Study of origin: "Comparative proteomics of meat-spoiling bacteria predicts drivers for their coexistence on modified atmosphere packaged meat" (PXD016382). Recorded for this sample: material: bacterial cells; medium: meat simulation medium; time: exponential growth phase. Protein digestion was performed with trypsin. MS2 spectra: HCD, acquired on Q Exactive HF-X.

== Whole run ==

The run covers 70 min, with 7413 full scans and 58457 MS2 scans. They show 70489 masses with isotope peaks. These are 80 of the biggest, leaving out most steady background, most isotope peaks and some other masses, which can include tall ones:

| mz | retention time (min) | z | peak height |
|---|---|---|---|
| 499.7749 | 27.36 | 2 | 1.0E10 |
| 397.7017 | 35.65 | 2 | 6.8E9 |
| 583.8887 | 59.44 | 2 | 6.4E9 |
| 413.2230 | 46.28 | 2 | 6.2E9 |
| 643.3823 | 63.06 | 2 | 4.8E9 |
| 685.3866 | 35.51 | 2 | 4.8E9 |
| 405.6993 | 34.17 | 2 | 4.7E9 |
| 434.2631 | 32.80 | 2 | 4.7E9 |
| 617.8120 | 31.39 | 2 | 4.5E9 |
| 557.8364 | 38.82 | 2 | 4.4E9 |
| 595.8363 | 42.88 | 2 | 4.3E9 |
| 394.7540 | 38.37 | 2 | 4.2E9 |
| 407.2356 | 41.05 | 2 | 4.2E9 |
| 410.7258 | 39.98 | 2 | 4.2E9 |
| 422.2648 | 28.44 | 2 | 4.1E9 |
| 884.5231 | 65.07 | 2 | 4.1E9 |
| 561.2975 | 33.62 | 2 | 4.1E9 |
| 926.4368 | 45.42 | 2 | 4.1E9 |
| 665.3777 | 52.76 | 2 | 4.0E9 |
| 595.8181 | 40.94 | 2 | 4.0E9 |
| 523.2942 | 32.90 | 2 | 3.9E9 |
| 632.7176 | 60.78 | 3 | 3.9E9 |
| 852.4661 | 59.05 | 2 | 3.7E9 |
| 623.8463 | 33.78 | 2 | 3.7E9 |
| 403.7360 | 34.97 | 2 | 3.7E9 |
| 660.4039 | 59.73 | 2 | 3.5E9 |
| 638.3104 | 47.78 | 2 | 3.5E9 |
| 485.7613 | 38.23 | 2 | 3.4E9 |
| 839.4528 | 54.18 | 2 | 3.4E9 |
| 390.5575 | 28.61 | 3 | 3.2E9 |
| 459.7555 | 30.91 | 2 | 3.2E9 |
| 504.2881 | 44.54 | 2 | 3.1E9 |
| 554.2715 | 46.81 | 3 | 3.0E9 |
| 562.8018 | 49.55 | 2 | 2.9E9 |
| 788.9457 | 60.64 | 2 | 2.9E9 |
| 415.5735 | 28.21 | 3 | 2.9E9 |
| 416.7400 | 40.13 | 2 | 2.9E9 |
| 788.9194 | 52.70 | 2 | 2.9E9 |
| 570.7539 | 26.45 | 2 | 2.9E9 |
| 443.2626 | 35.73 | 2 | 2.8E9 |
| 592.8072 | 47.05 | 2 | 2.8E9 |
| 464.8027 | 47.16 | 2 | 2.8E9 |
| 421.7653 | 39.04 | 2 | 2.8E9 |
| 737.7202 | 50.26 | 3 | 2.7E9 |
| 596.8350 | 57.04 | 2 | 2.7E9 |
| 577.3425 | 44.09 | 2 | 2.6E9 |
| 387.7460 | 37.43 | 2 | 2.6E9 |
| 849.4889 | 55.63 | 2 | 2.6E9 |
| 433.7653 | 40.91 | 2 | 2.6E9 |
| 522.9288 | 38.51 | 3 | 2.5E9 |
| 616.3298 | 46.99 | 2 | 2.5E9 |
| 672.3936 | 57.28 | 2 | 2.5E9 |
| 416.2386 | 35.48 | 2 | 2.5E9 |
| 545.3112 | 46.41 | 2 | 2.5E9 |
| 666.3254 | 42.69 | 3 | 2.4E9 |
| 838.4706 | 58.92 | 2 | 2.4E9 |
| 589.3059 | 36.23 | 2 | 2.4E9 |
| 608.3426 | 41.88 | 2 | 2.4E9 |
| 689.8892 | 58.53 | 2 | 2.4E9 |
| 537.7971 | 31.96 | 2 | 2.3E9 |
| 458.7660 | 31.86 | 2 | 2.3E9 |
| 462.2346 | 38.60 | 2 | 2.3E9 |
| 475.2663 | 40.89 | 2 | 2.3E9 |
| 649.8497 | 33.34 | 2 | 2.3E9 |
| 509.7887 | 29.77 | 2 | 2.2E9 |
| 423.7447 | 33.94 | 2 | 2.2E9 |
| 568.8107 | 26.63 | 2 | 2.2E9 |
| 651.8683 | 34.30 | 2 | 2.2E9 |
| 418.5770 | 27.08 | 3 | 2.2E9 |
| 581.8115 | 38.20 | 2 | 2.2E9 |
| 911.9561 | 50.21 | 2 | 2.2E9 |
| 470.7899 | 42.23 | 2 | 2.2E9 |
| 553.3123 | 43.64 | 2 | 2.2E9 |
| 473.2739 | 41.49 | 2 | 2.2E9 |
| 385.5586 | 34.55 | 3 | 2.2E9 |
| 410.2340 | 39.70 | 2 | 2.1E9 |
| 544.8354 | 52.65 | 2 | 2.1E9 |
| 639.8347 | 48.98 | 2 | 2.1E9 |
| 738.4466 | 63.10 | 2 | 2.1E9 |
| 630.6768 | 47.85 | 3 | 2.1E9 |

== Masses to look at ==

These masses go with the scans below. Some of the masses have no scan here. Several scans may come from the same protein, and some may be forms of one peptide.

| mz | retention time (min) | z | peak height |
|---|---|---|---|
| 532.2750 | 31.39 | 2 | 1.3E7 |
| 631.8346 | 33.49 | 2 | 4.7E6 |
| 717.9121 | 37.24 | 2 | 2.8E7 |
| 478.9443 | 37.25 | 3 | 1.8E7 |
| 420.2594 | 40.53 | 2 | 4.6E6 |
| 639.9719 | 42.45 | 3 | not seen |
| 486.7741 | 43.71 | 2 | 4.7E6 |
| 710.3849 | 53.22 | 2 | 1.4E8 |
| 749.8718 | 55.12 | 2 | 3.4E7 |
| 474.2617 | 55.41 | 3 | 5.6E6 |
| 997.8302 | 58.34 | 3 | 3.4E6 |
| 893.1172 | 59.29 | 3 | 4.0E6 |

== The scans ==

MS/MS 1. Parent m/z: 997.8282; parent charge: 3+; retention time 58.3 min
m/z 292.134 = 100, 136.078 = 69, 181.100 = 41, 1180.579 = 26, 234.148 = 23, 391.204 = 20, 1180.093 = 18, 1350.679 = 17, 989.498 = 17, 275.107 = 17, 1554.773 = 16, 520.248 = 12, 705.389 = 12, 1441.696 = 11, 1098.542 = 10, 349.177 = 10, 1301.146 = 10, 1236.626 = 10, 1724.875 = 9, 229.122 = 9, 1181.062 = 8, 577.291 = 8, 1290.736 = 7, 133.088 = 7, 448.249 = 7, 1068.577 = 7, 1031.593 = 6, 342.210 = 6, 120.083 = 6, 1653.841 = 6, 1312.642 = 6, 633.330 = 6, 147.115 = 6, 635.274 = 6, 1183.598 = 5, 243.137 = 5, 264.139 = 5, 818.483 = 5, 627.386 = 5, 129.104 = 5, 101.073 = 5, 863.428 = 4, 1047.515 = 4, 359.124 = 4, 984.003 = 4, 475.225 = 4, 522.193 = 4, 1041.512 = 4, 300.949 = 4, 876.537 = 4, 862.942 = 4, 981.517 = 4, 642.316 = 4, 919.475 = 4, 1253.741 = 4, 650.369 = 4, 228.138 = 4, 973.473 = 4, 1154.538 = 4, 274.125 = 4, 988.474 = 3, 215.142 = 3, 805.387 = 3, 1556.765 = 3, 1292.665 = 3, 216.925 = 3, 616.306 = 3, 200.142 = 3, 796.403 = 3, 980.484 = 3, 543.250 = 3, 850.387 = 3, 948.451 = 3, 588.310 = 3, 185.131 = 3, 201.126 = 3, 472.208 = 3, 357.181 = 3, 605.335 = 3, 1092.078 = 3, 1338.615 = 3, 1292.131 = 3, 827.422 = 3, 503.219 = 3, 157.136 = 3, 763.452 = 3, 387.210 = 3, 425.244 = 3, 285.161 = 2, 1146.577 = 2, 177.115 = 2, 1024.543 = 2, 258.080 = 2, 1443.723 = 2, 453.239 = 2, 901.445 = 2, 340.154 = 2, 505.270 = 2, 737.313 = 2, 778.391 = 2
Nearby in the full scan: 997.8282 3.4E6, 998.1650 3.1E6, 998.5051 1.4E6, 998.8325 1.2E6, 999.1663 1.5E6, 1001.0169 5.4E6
Top candidate: YQVELYNDEIAVLEEDSYIKEVDSK (prob. 0.99)
Protein: Bacteriocin transport accessory protein (BTBSAS_310005, A0A2X0S3K6)
Explained peaks:
* 292.13 = b2
* 136.08 = imm(Y)
* 234.15 = y2
* 391.20 = b3
* 1180.09 = y20++
* 1350.68 = y23++
* 275.11 = b2-NH3
* 1554.77 = y13
* 520.25 = b4
* 705.39 = y6
* 1441.70 = y12
* 1098.54 = y19++
* 349.18 = y3
* 1301.15 = y22++
* 1236.63 = y21++
* 1724.88 = y15
* 229.12 = VE internal
* 577.29 = y5
* 448.25 = y4
* 1068.58 = y9
* 342.21 = VEL internal
* 1653.84 = y14
* 1312.64 = y11
* 633.33 = b5
* 147.12 = y1
* 1183.60 = y10
* 243.14 = EL internal
* 264.14 = a2
* 818.48 = y7
* 129.10 = y1-H2O
* 101.07 = imm(Q)
* 359.12 = NDE internal
* 984.00 = y17++
* 522.19 = YNDE internal
* 1041.51 = y18++
* 862.94 = y15++
* 919.48 = y16++
* 228.14 = QV internal
* 1154.54 = b9
* 274.13 = b2-H2O
* 215.14 = EL-CO internal
* 616.31 = b5-NH3
* 200.14 = QV-CO internal
* 796.40 = b6
* 185.13 = IA internal
* 201.13 = VE-CO internal
* 472.21 = NDEI internal
* 357.18 = QVE internal
* 605.34 = a5
* 1338.62 = b11
* 1292.13 = y22-H2O++
* 827.42 = y14++
* 503.22 = b4-NH3
* 157.14 = IA-CO internal
* 505.27 = VELY internal
* 778.39 = b6-H2O

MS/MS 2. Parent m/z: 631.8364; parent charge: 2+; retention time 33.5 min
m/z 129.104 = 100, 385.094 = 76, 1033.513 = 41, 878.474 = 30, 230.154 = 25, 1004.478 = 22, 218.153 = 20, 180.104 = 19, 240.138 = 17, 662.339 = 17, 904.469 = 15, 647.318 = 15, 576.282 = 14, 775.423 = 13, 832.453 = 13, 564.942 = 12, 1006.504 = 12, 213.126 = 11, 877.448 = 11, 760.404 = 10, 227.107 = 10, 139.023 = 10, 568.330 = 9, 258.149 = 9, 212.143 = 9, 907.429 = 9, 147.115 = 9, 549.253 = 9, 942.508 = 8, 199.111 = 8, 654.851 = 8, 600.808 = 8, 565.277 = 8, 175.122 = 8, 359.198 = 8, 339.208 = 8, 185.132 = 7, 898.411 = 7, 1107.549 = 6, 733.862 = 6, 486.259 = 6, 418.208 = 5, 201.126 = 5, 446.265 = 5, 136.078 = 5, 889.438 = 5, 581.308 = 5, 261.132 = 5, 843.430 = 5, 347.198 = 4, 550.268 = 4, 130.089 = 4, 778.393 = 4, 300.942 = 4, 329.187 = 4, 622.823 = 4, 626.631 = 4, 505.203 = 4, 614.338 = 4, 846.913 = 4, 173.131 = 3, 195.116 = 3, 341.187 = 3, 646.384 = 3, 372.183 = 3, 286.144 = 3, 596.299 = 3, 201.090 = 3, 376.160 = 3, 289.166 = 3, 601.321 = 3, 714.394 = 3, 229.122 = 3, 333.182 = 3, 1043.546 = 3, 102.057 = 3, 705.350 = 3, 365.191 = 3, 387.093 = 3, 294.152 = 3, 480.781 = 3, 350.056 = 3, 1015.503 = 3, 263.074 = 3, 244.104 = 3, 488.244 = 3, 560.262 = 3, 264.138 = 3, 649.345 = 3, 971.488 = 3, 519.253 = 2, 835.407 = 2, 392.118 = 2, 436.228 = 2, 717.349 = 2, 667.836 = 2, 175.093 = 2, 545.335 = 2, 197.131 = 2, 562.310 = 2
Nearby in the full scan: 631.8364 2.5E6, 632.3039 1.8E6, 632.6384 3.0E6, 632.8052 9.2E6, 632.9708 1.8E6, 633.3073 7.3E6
Top candidate: TKEEILMNER (prob. 0.99)
Protein: Sensor histidine kinase (CNY62_01610, A0A1D2LZ96)
Explained peaks:
* 1033.51 = y8
* 230.15 = b2
* 662.34 = y5
* 904.47 = y7
* 775.42 = y6
* 213.13 = b2-NH3
* 212.14 = b2-H2O
* 549.25 = y4
* 175.12 = y1
* 359.20 = b3
* 418.21 = y3
* 581.31 = y9++
* 622.82 = p-H2O++
* 341.19 = b3-H2O
* 372.18 = EEI internal
* 102.06 = imm(E)
* 1015.50 = y8-H2O
* 488.24 = b4
Looks chimeric with: LM[+15.9949]DELAGTENR, 2+, precursor 632.81. Ions: b2 261.13, y2 289.17, b3 376.16, b4 505.20, y5 576.28, y6 647.32, y7 760.40, y9 1004.48

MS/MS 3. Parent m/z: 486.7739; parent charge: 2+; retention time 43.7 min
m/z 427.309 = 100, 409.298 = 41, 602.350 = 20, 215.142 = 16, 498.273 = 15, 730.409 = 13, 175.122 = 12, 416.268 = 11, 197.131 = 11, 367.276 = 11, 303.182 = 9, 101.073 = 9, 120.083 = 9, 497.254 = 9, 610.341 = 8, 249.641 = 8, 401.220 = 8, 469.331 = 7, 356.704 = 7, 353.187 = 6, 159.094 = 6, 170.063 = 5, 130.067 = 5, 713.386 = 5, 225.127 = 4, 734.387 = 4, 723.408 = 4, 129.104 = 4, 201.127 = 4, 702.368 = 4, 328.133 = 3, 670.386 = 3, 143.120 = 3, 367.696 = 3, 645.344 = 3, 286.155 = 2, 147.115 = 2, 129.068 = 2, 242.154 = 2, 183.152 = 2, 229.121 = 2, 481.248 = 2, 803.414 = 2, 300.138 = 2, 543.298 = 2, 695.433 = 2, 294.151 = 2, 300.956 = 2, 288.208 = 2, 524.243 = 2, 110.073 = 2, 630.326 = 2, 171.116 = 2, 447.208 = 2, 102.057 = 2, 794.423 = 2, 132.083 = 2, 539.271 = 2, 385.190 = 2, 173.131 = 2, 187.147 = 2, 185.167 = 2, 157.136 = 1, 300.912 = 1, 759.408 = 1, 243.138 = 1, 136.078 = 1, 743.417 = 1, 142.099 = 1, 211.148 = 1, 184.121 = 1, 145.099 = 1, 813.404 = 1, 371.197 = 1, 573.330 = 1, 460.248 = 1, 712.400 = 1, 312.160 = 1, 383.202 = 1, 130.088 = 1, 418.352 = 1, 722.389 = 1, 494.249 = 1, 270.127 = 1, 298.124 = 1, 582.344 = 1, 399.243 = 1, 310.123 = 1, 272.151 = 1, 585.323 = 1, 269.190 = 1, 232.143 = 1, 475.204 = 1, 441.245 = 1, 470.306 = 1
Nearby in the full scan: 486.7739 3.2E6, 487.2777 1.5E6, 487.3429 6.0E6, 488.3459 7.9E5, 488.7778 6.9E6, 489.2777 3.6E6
Top candidate: EIQWIQR (prob. 0.99)
Protein: Sensor histidine kinase (CNY62_01610, A0A1D2LZ96)
Explained peaks:
* 602.35 = y4
* 215.14 = a2
* 730.41 = y5
* 175.12 = y1
* 416.27 = y3
* 303.18 = y2
* 101.07 = imm(Q)
* 353.19 = b3-H2O
* 159.09 = imm(W)
* 713.39 = y5-NH3
* 225.13 = b2-H2O
* 286.16 = y2-NH3
* 102.06 = a1
* 539.27 = b4-H2O
* 243.14 = b2
* 371.20 = b3
* 399.24 = y3-NH3
* 585.32 = y4-NH3

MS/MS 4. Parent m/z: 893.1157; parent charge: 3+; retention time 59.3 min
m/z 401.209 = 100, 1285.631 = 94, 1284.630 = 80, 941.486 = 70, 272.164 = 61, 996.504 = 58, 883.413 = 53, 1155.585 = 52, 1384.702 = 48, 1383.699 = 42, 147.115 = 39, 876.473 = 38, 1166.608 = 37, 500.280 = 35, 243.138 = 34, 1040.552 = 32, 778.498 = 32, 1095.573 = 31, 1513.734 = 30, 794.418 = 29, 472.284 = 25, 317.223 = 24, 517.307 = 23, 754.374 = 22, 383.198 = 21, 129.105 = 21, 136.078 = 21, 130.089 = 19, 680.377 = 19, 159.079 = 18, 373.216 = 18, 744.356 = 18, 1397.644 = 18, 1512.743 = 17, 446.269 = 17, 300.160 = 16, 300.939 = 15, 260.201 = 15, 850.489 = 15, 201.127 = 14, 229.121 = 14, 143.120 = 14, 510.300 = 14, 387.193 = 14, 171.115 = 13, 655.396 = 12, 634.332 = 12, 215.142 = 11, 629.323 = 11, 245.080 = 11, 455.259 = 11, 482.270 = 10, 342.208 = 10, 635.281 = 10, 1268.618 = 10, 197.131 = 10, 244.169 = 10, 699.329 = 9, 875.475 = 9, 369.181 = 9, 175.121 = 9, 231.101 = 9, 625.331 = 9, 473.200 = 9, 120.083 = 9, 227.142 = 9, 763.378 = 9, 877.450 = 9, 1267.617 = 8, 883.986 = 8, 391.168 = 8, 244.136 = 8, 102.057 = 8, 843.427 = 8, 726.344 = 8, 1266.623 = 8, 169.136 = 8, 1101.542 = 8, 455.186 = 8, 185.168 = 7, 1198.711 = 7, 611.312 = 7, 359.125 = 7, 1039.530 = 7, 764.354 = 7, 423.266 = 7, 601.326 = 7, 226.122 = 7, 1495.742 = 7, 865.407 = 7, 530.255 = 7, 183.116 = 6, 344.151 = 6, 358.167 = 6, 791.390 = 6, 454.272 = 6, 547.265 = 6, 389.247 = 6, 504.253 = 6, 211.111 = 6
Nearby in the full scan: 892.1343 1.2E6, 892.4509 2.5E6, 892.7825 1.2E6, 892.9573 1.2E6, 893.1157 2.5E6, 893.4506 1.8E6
Top candidate: DKYQVELYNDEIAVLEEDSYIK isolated at M+1 (prob. 0.99)
Protein: Bacteriocin transport accessory protein (BTBSAS_310005, A0A2X0S3K6)
Explained peaks:
* 996.50 = y8
* 883.41 = y7
* 147.12 = y1
* 1166.61 = y10
* 1095.57 = y9
* 754.37 = y6
* 129.11 = y1-H2O
* 136.08 = imm(Y)
* 130.09 = y1-NH3
* 1397.64 = b11
* 260.20 = y2
* 510.30 = y4
* 634.33 = b5
* 342.21 = VEL internal
* 699.33 = b11++
* 369.18 = y6-NH3++
* 625.33 = y5
* 763.38 = b6
* 244.14 = b2
* 102.06 = imm(E)
* 359.13 = NDE internal
* 1039.53 = b8
* 423.27 = y3
* 226.12 = b2-H2O
* 865.41 = y7-H2O
* 358.17 = DEI internal
* 791.39 = b13++

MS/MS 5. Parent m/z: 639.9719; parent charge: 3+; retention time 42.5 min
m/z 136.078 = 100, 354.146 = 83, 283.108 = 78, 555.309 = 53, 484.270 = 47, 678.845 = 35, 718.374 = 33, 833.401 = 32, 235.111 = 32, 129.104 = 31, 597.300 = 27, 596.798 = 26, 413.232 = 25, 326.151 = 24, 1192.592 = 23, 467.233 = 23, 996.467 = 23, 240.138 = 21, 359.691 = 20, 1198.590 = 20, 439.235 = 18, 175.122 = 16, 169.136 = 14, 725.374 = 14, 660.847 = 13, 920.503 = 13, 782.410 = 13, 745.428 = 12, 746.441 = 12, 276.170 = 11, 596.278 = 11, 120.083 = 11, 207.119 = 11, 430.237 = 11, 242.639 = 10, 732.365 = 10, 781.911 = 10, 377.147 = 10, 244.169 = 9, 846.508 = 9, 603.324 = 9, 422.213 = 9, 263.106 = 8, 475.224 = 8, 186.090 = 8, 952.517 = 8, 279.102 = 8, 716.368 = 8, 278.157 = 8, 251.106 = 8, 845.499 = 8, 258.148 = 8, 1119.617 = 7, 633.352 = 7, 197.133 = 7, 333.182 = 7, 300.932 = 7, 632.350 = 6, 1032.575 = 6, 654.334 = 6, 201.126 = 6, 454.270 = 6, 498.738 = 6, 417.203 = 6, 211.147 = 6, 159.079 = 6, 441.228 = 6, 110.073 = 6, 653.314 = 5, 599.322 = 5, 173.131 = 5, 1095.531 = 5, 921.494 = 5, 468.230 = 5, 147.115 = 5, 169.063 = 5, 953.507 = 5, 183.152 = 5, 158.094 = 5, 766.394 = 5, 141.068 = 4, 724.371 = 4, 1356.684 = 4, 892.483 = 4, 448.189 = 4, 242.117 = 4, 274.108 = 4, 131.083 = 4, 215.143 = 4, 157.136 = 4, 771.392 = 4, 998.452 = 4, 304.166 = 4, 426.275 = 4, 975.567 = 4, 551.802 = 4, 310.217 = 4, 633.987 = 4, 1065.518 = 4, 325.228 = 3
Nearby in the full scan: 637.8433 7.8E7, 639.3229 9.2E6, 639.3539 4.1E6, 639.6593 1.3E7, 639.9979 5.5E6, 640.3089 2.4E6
Top candidate: DFNANPGSYGLQNVHER (prob. 0.90)
Protein: Sensor histidine kinase (CNY62_01610, A0A1D2LZ96)
Explained peaks:
* 136.08 = imm(Y)
* 678.85 = y12++
* 235.11 = a2
* 175.12 = y1
* 120.08 = imm(F)
* 377.15 = b3
* 263.11 = b2
* 952.52 = y8
* 654.33 = y5
* 441.23 = y3
* 110.07 = imm(H)
* 158.09 = y1-NH3
* 1356.68 = y12
* 448.19 = b4
* 242.12 = PGS internal
* 771.39 = y14++
* 304.17 = y2

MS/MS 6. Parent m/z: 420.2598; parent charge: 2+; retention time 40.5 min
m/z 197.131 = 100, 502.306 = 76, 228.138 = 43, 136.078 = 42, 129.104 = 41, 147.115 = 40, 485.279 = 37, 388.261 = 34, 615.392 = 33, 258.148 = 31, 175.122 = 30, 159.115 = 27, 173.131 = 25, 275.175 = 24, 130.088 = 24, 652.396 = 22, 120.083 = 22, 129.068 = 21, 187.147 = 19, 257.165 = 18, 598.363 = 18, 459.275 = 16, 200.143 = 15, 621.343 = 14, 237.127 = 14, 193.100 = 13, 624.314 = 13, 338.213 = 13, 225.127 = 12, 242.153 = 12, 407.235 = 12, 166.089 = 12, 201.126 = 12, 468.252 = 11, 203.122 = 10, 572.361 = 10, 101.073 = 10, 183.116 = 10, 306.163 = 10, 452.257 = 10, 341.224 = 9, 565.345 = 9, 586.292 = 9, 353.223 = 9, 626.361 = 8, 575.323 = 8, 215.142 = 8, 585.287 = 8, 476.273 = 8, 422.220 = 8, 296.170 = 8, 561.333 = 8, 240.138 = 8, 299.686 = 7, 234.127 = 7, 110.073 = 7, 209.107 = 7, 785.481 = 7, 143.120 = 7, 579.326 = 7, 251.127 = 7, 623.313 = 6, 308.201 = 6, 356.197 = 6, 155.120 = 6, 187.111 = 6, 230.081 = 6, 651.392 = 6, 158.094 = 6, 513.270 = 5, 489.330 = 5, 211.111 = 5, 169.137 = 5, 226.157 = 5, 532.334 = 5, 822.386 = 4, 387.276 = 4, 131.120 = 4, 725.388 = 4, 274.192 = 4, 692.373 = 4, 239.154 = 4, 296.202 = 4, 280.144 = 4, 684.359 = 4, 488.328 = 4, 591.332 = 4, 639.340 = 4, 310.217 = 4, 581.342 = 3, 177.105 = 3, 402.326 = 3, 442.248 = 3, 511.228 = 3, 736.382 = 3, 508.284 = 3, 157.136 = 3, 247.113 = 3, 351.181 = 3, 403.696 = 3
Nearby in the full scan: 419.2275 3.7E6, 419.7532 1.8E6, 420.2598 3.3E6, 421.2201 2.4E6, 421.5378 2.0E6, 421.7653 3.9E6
Top candidate: [-18.0106]-EILNLQK (prob. 0.75); else something unlisted (prob. 0.25)
Protein: Bacteriocin transport accessory protein (BTBSAS_310005, A0A2X0S3K6), if the peptide is right
Explained peaks:
* 197.13 = a2
* 502.31 = y4
* 129.10 = y1-H2O
* 147.12 = y1
* 485.28 = y4-NH3
* 388.26 = y3
* 615.39 = y5
* 258.15 = y2-NH3
* 275.18 = y2
* 130.09 = y1-NH3
* 257.17 = y2-H2O
* 598.36 = y5-NH3
* 338.21 = b3
* 225.13 = b2
* 101.07 = imm(Q)
* 452.26 = b4
* 341.22 = ILN internal
* 565.35 = b5
* 299.69 = y5-NH3++
* 308.20 = y5++
* 356.20 = NLQ internal
* 310.22 = a3

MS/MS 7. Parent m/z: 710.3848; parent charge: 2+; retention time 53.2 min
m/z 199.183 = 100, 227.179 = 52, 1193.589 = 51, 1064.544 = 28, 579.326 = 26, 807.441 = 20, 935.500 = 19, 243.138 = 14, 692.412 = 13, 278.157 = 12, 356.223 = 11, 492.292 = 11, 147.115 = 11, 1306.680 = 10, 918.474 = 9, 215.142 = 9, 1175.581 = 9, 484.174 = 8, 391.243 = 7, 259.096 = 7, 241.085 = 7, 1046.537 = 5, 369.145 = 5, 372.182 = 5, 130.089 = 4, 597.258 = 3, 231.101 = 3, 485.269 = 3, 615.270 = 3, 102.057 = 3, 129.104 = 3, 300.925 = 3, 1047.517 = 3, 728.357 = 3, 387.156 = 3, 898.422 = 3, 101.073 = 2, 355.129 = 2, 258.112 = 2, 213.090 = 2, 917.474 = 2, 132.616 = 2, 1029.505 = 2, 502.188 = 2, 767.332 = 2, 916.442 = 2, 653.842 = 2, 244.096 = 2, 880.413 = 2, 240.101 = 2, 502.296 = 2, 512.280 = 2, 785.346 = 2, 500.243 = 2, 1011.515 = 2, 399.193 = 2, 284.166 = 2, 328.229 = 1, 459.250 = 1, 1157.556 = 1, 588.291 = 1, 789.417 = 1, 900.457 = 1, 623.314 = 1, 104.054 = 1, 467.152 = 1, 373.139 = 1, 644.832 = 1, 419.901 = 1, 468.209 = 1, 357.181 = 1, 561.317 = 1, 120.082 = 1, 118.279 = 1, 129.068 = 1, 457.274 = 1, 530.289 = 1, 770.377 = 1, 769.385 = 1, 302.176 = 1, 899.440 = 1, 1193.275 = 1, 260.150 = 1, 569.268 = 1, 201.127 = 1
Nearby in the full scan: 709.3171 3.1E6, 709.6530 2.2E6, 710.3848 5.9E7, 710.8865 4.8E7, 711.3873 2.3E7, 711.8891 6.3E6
Top candidate: ILEEQDLSTLMK (prob. 0.99)
Protein: Bacteriocin transport accessory protein (BTBSAS_310005, A0A2X0S3K6)
Explained peaks:
* 199.18 = a2
* 227.18 = b2
* 1193.59 = y10
* 1064.54 = y9
* 579.33 = y5
* 807.44 = y7
* 935.50 = y8
* 243.14 = LE internal
* 692.41 = y6
* 278.16 = y2
* 356.22 = b3
* 492.29 = y4
* 147.12 = y1
* 1306.68 = y11
* 918.47 = y8-NH3
* 215.14 = TL internal
* 1175.58 = y10-H2O
* 391.24 = y3
* 259.10 = EE internal
* 241.09 = EE-H2O internal
* 1046.54 = y9-H2O
* 369.15 = EEQ-H2O internal
* 372.18 = LEE internal
* 130.09 = y1-NH3
* 231.10 = EE-CO internal
* 485.27 = b4
* 102.06 = imm(E)
* 129.10 = y1-H2O
* 1047.52 = y9-NH3
* 728.36 = b6
* 387.16 = EEQ internal
* 101.07 = imm(Q)
* 355.13 = EQD-H2O internal
* 258.11 = EQ internal
* 502.19 = EEQD internal
* 653.84 = y11++
* 244.10 = QD internal
* 240.10 = EQ-H2O internal
* 500.24 = LEEQ internal
* 1011.52 = b9-H2O
* 284.17 = LST-H2O internal
* 328.23 = a3
* 459.25 = y8-H2O++
* 588.29 = y10-H2O++
* 104.05 = imm(M)
* 373.14 = EQD internal
* 644.83 = y11-H2O++
* 357.18 = QDL internal
* 561.32 = y5-H2O
* 457.27 = a4
* 302.18 = LST internal
* 201.13 = LS internal

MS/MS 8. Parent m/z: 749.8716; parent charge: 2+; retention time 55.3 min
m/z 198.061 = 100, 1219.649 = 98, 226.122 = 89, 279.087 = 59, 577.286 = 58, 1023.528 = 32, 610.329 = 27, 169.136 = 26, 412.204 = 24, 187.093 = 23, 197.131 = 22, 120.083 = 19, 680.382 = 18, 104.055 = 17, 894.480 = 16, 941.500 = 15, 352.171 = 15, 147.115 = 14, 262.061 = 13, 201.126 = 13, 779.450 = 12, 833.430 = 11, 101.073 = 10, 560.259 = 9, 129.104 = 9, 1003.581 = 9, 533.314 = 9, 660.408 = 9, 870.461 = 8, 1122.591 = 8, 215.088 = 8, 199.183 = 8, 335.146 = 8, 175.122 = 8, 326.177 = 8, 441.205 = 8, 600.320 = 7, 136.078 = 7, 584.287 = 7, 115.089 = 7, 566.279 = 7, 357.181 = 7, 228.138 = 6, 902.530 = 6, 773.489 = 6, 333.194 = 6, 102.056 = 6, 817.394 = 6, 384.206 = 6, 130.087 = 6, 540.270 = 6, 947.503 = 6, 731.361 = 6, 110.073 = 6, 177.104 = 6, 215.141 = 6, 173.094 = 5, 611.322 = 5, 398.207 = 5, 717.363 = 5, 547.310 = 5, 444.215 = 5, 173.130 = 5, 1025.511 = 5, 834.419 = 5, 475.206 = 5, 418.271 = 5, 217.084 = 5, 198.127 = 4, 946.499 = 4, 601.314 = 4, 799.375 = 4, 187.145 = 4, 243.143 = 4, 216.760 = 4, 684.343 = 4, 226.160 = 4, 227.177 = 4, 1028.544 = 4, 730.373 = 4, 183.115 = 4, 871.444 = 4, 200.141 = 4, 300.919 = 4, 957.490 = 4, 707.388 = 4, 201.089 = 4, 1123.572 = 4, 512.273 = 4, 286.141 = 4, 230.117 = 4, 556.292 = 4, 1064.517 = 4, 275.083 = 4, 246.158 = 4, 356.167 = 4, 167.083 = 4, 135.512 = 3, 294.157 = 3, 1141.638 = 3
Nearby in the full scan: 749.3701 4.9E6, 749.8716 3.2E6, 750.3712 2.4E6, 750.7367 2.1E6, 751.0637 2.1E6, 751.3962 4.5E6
Top candidate: no peptide assigned

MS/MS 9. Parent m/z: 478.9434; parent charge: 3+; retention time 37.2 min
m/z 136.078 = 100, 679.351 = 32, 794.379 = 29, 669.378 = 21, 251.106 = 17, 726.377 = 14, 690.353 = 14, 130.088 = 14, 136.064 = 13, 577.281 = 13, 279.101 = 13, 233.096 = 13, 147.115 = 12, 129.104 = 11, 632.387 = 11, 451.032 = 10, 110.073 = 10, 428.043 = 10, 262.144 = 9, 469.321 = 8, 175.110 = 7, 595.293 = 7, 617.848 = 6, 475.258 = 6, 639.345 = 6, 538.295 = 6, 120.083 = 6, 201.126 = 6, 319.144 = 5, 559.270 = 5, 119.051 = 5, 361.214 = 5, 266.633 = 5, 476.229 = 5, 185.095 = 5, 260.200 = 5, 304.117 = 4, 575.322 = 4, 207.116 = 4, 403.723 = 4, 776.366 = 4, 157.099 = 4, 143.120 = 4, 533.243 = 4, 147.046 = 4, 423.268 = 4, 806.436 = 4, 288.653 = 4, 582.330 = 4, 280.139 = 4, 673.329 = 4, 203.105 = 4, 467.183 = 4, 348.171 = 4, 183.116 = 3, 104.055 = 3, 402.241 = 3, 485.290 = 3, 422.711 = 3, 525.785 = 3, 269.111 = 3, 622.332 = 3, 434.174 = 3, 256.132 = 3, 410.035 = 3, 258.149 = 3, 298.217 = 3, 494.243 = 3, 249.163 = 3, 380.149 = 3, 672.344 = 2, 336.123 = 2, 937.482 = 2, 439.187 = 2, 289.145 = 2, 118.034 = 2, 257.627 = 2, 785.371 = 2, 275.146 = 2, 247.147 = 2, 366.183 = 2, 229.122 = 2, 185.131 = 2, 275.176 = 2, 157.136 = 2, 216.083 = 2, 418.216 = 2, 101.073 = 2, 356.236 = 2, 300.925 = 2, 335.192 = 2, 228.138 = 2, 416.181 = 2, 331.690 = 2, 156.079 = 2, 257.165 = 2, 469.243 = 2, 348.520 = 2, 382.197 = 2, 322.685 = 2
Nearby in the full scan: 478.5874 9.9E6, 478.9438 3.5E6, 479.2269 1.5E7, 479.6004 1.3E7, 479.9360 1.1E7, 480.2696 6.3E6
Top candidate: KQVLYLDSNVQK (prob. 0.99)
Protein: Bacteriocin transport accessory protein (BTBSAS_310005, A0A2X0S3K6)
Explained peaks:
* 136.08 = imm(Y)
* 690.35 = y6
* 130.09 = y1-NH3
* 147.12 = y1
* 129.10 = y1-H2O
* 632.39 = b5
* 469.32 = b4
* 120.08 = b2-H2O++
* 575.32 = y5
* 673.33 = y6-NH3
* 258.15 = y2-NH3
* 672.34 = y6-H2O
* 275.18 = y2
* 101.07 = imm(Q)
* 356.24 = b3
* 416.18 = DSNV internal
* 257.17 = b2
Looks chimeric with: YDGFNVDK, 2+, precursor 479.23. Ions: y2 262.14, b2 279.10, b3 336.12, y3 361.21, y4 475.26, y5 622.33, y6 679.35, y7 794.38

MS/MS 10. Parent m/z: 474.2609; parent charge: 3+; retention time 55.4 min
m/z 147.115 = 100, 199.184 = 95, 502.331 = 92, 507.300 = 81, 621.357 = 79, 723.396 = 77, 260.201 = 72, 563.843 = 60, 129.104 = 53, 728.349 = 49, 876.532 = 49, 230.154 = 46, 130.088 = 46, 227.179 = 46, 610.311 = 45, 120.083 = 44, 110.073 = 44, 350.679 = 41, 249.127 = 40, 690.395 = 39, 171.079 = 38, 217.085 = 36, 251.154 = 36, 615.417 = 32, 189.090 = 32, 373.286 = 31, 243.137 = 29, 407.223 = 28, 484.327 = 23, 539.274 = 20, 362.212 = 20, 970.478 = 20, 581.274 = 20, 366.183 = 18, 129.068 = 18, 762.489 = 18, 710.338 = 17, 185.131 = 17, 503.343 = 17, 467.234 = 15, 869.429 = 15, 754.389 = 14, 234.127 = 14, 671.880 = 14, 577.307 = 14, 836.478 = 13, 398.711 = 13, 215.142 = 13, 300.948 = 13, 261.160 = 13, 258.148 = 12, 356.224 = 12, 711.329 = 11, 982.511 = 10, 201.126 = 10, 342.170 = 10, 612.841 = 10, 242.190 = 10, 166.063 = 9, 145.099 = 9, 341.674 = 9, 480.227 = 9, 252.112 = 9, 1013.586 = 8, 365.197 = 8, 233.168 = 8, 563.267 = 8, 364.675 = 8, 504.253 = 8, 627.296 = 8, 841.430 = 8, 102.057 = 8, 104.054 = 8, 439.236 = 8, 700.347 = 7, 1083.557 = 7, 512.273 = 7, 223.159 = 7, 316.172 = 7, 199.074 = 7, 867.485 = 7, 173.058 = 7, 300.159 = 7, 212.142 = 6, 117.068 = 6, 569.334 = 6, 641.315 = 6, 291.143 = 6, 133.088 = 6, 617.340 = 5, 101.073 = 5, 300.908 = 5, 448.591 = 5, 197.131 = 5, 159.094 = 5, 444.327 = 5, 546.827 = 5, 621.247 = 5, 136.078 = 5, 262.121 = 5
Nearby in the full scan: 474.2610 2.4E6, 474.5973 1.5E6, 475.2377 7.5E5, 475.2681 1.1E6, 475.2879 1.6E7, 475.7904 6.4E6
Top candidate: IEGSVRSGM[+15.9949]LDLK (prob. 0.75); else something unlisted (prob. 0.25)
Explained peaks:
* 147.12 = y1
* 260.20 = y2
* 129.10 = y1-H2O
* 130.09 = y1-NH3
* 243.14 = b2
* 467.23 = b9++
* 215.14 = a2
* 242.19 = y2-H2O
* 102.06 = imm(E)
* 104.05 = imm(M)
* 300.16 = b3
* 617.34 = y5-H2O

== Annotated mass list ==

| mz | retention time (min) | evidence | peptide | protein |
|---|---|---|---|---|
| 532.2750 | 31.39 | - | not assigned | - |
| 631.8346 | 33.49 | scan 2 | TKEEILMNER | Sensor histidine kinase (A0A1D2LZ96) |
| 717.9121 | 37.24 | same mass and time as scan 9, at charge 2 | KQVLYLDSNVQK | Bacteriocin transport accessory protein (A0A2X0S3K6) |
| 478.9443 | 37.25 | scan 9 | KQVLYLDSNVQK | Bacteriocin transport accessory protein (A0A2X0S3K6) |
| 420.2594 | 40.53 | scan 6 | [-18.0106]-EILNLQK (uncertain) | Bacteriocin transport accessory protein (A0A2X0S3K6), if the peptide is right |
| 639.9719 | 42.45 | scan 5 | DFNANPGSYGLQNVHER | Sensor histidine kinase (A0A1D2LZ96) |
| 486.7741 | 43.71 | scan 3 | EIQWIQR | Sensor histidine kinase (A0A1D2LZ96) |
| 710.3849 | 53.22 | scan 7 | ILEEQDLSTLMK | Bacteriocin transport accessory protein (A0A2X0S3K6) |
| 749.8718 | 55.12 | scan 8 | not assigned | - |
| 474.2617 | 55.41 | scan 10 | IEGSVRSGM[+15.9949]LDLK (uncertain) | - |
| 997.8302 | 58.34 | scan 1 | YQVELYNDEIAVLEEDSYIKEVDSK | Bacteriocin transport accessory protein (A0A2X0S3K6) |
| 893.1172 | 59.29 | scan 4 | DKYQVELYNDEIAVLEEDSYIK isolated at M+1 | Bacteriocin transport accessory protein (A0A2X0S3K6) |

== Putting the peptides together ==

- Scans 1, 4, 7 and 9: 4 peptides of Bacteriocin transport accessory protein (BTBSAS_310005, A0A2X0S3K6). These scans cover residues 38-49, 56-82 and 122-133 of its 180 residues. Scan 6 may belong here too.
- Scans 2, 3 and 5: 3 peptides of Sensor histidine kinase (CNY62_01610, A0A1D2LZ96). These scans cover residues 102-108, 139-148 and 303-319 of its 352 residues.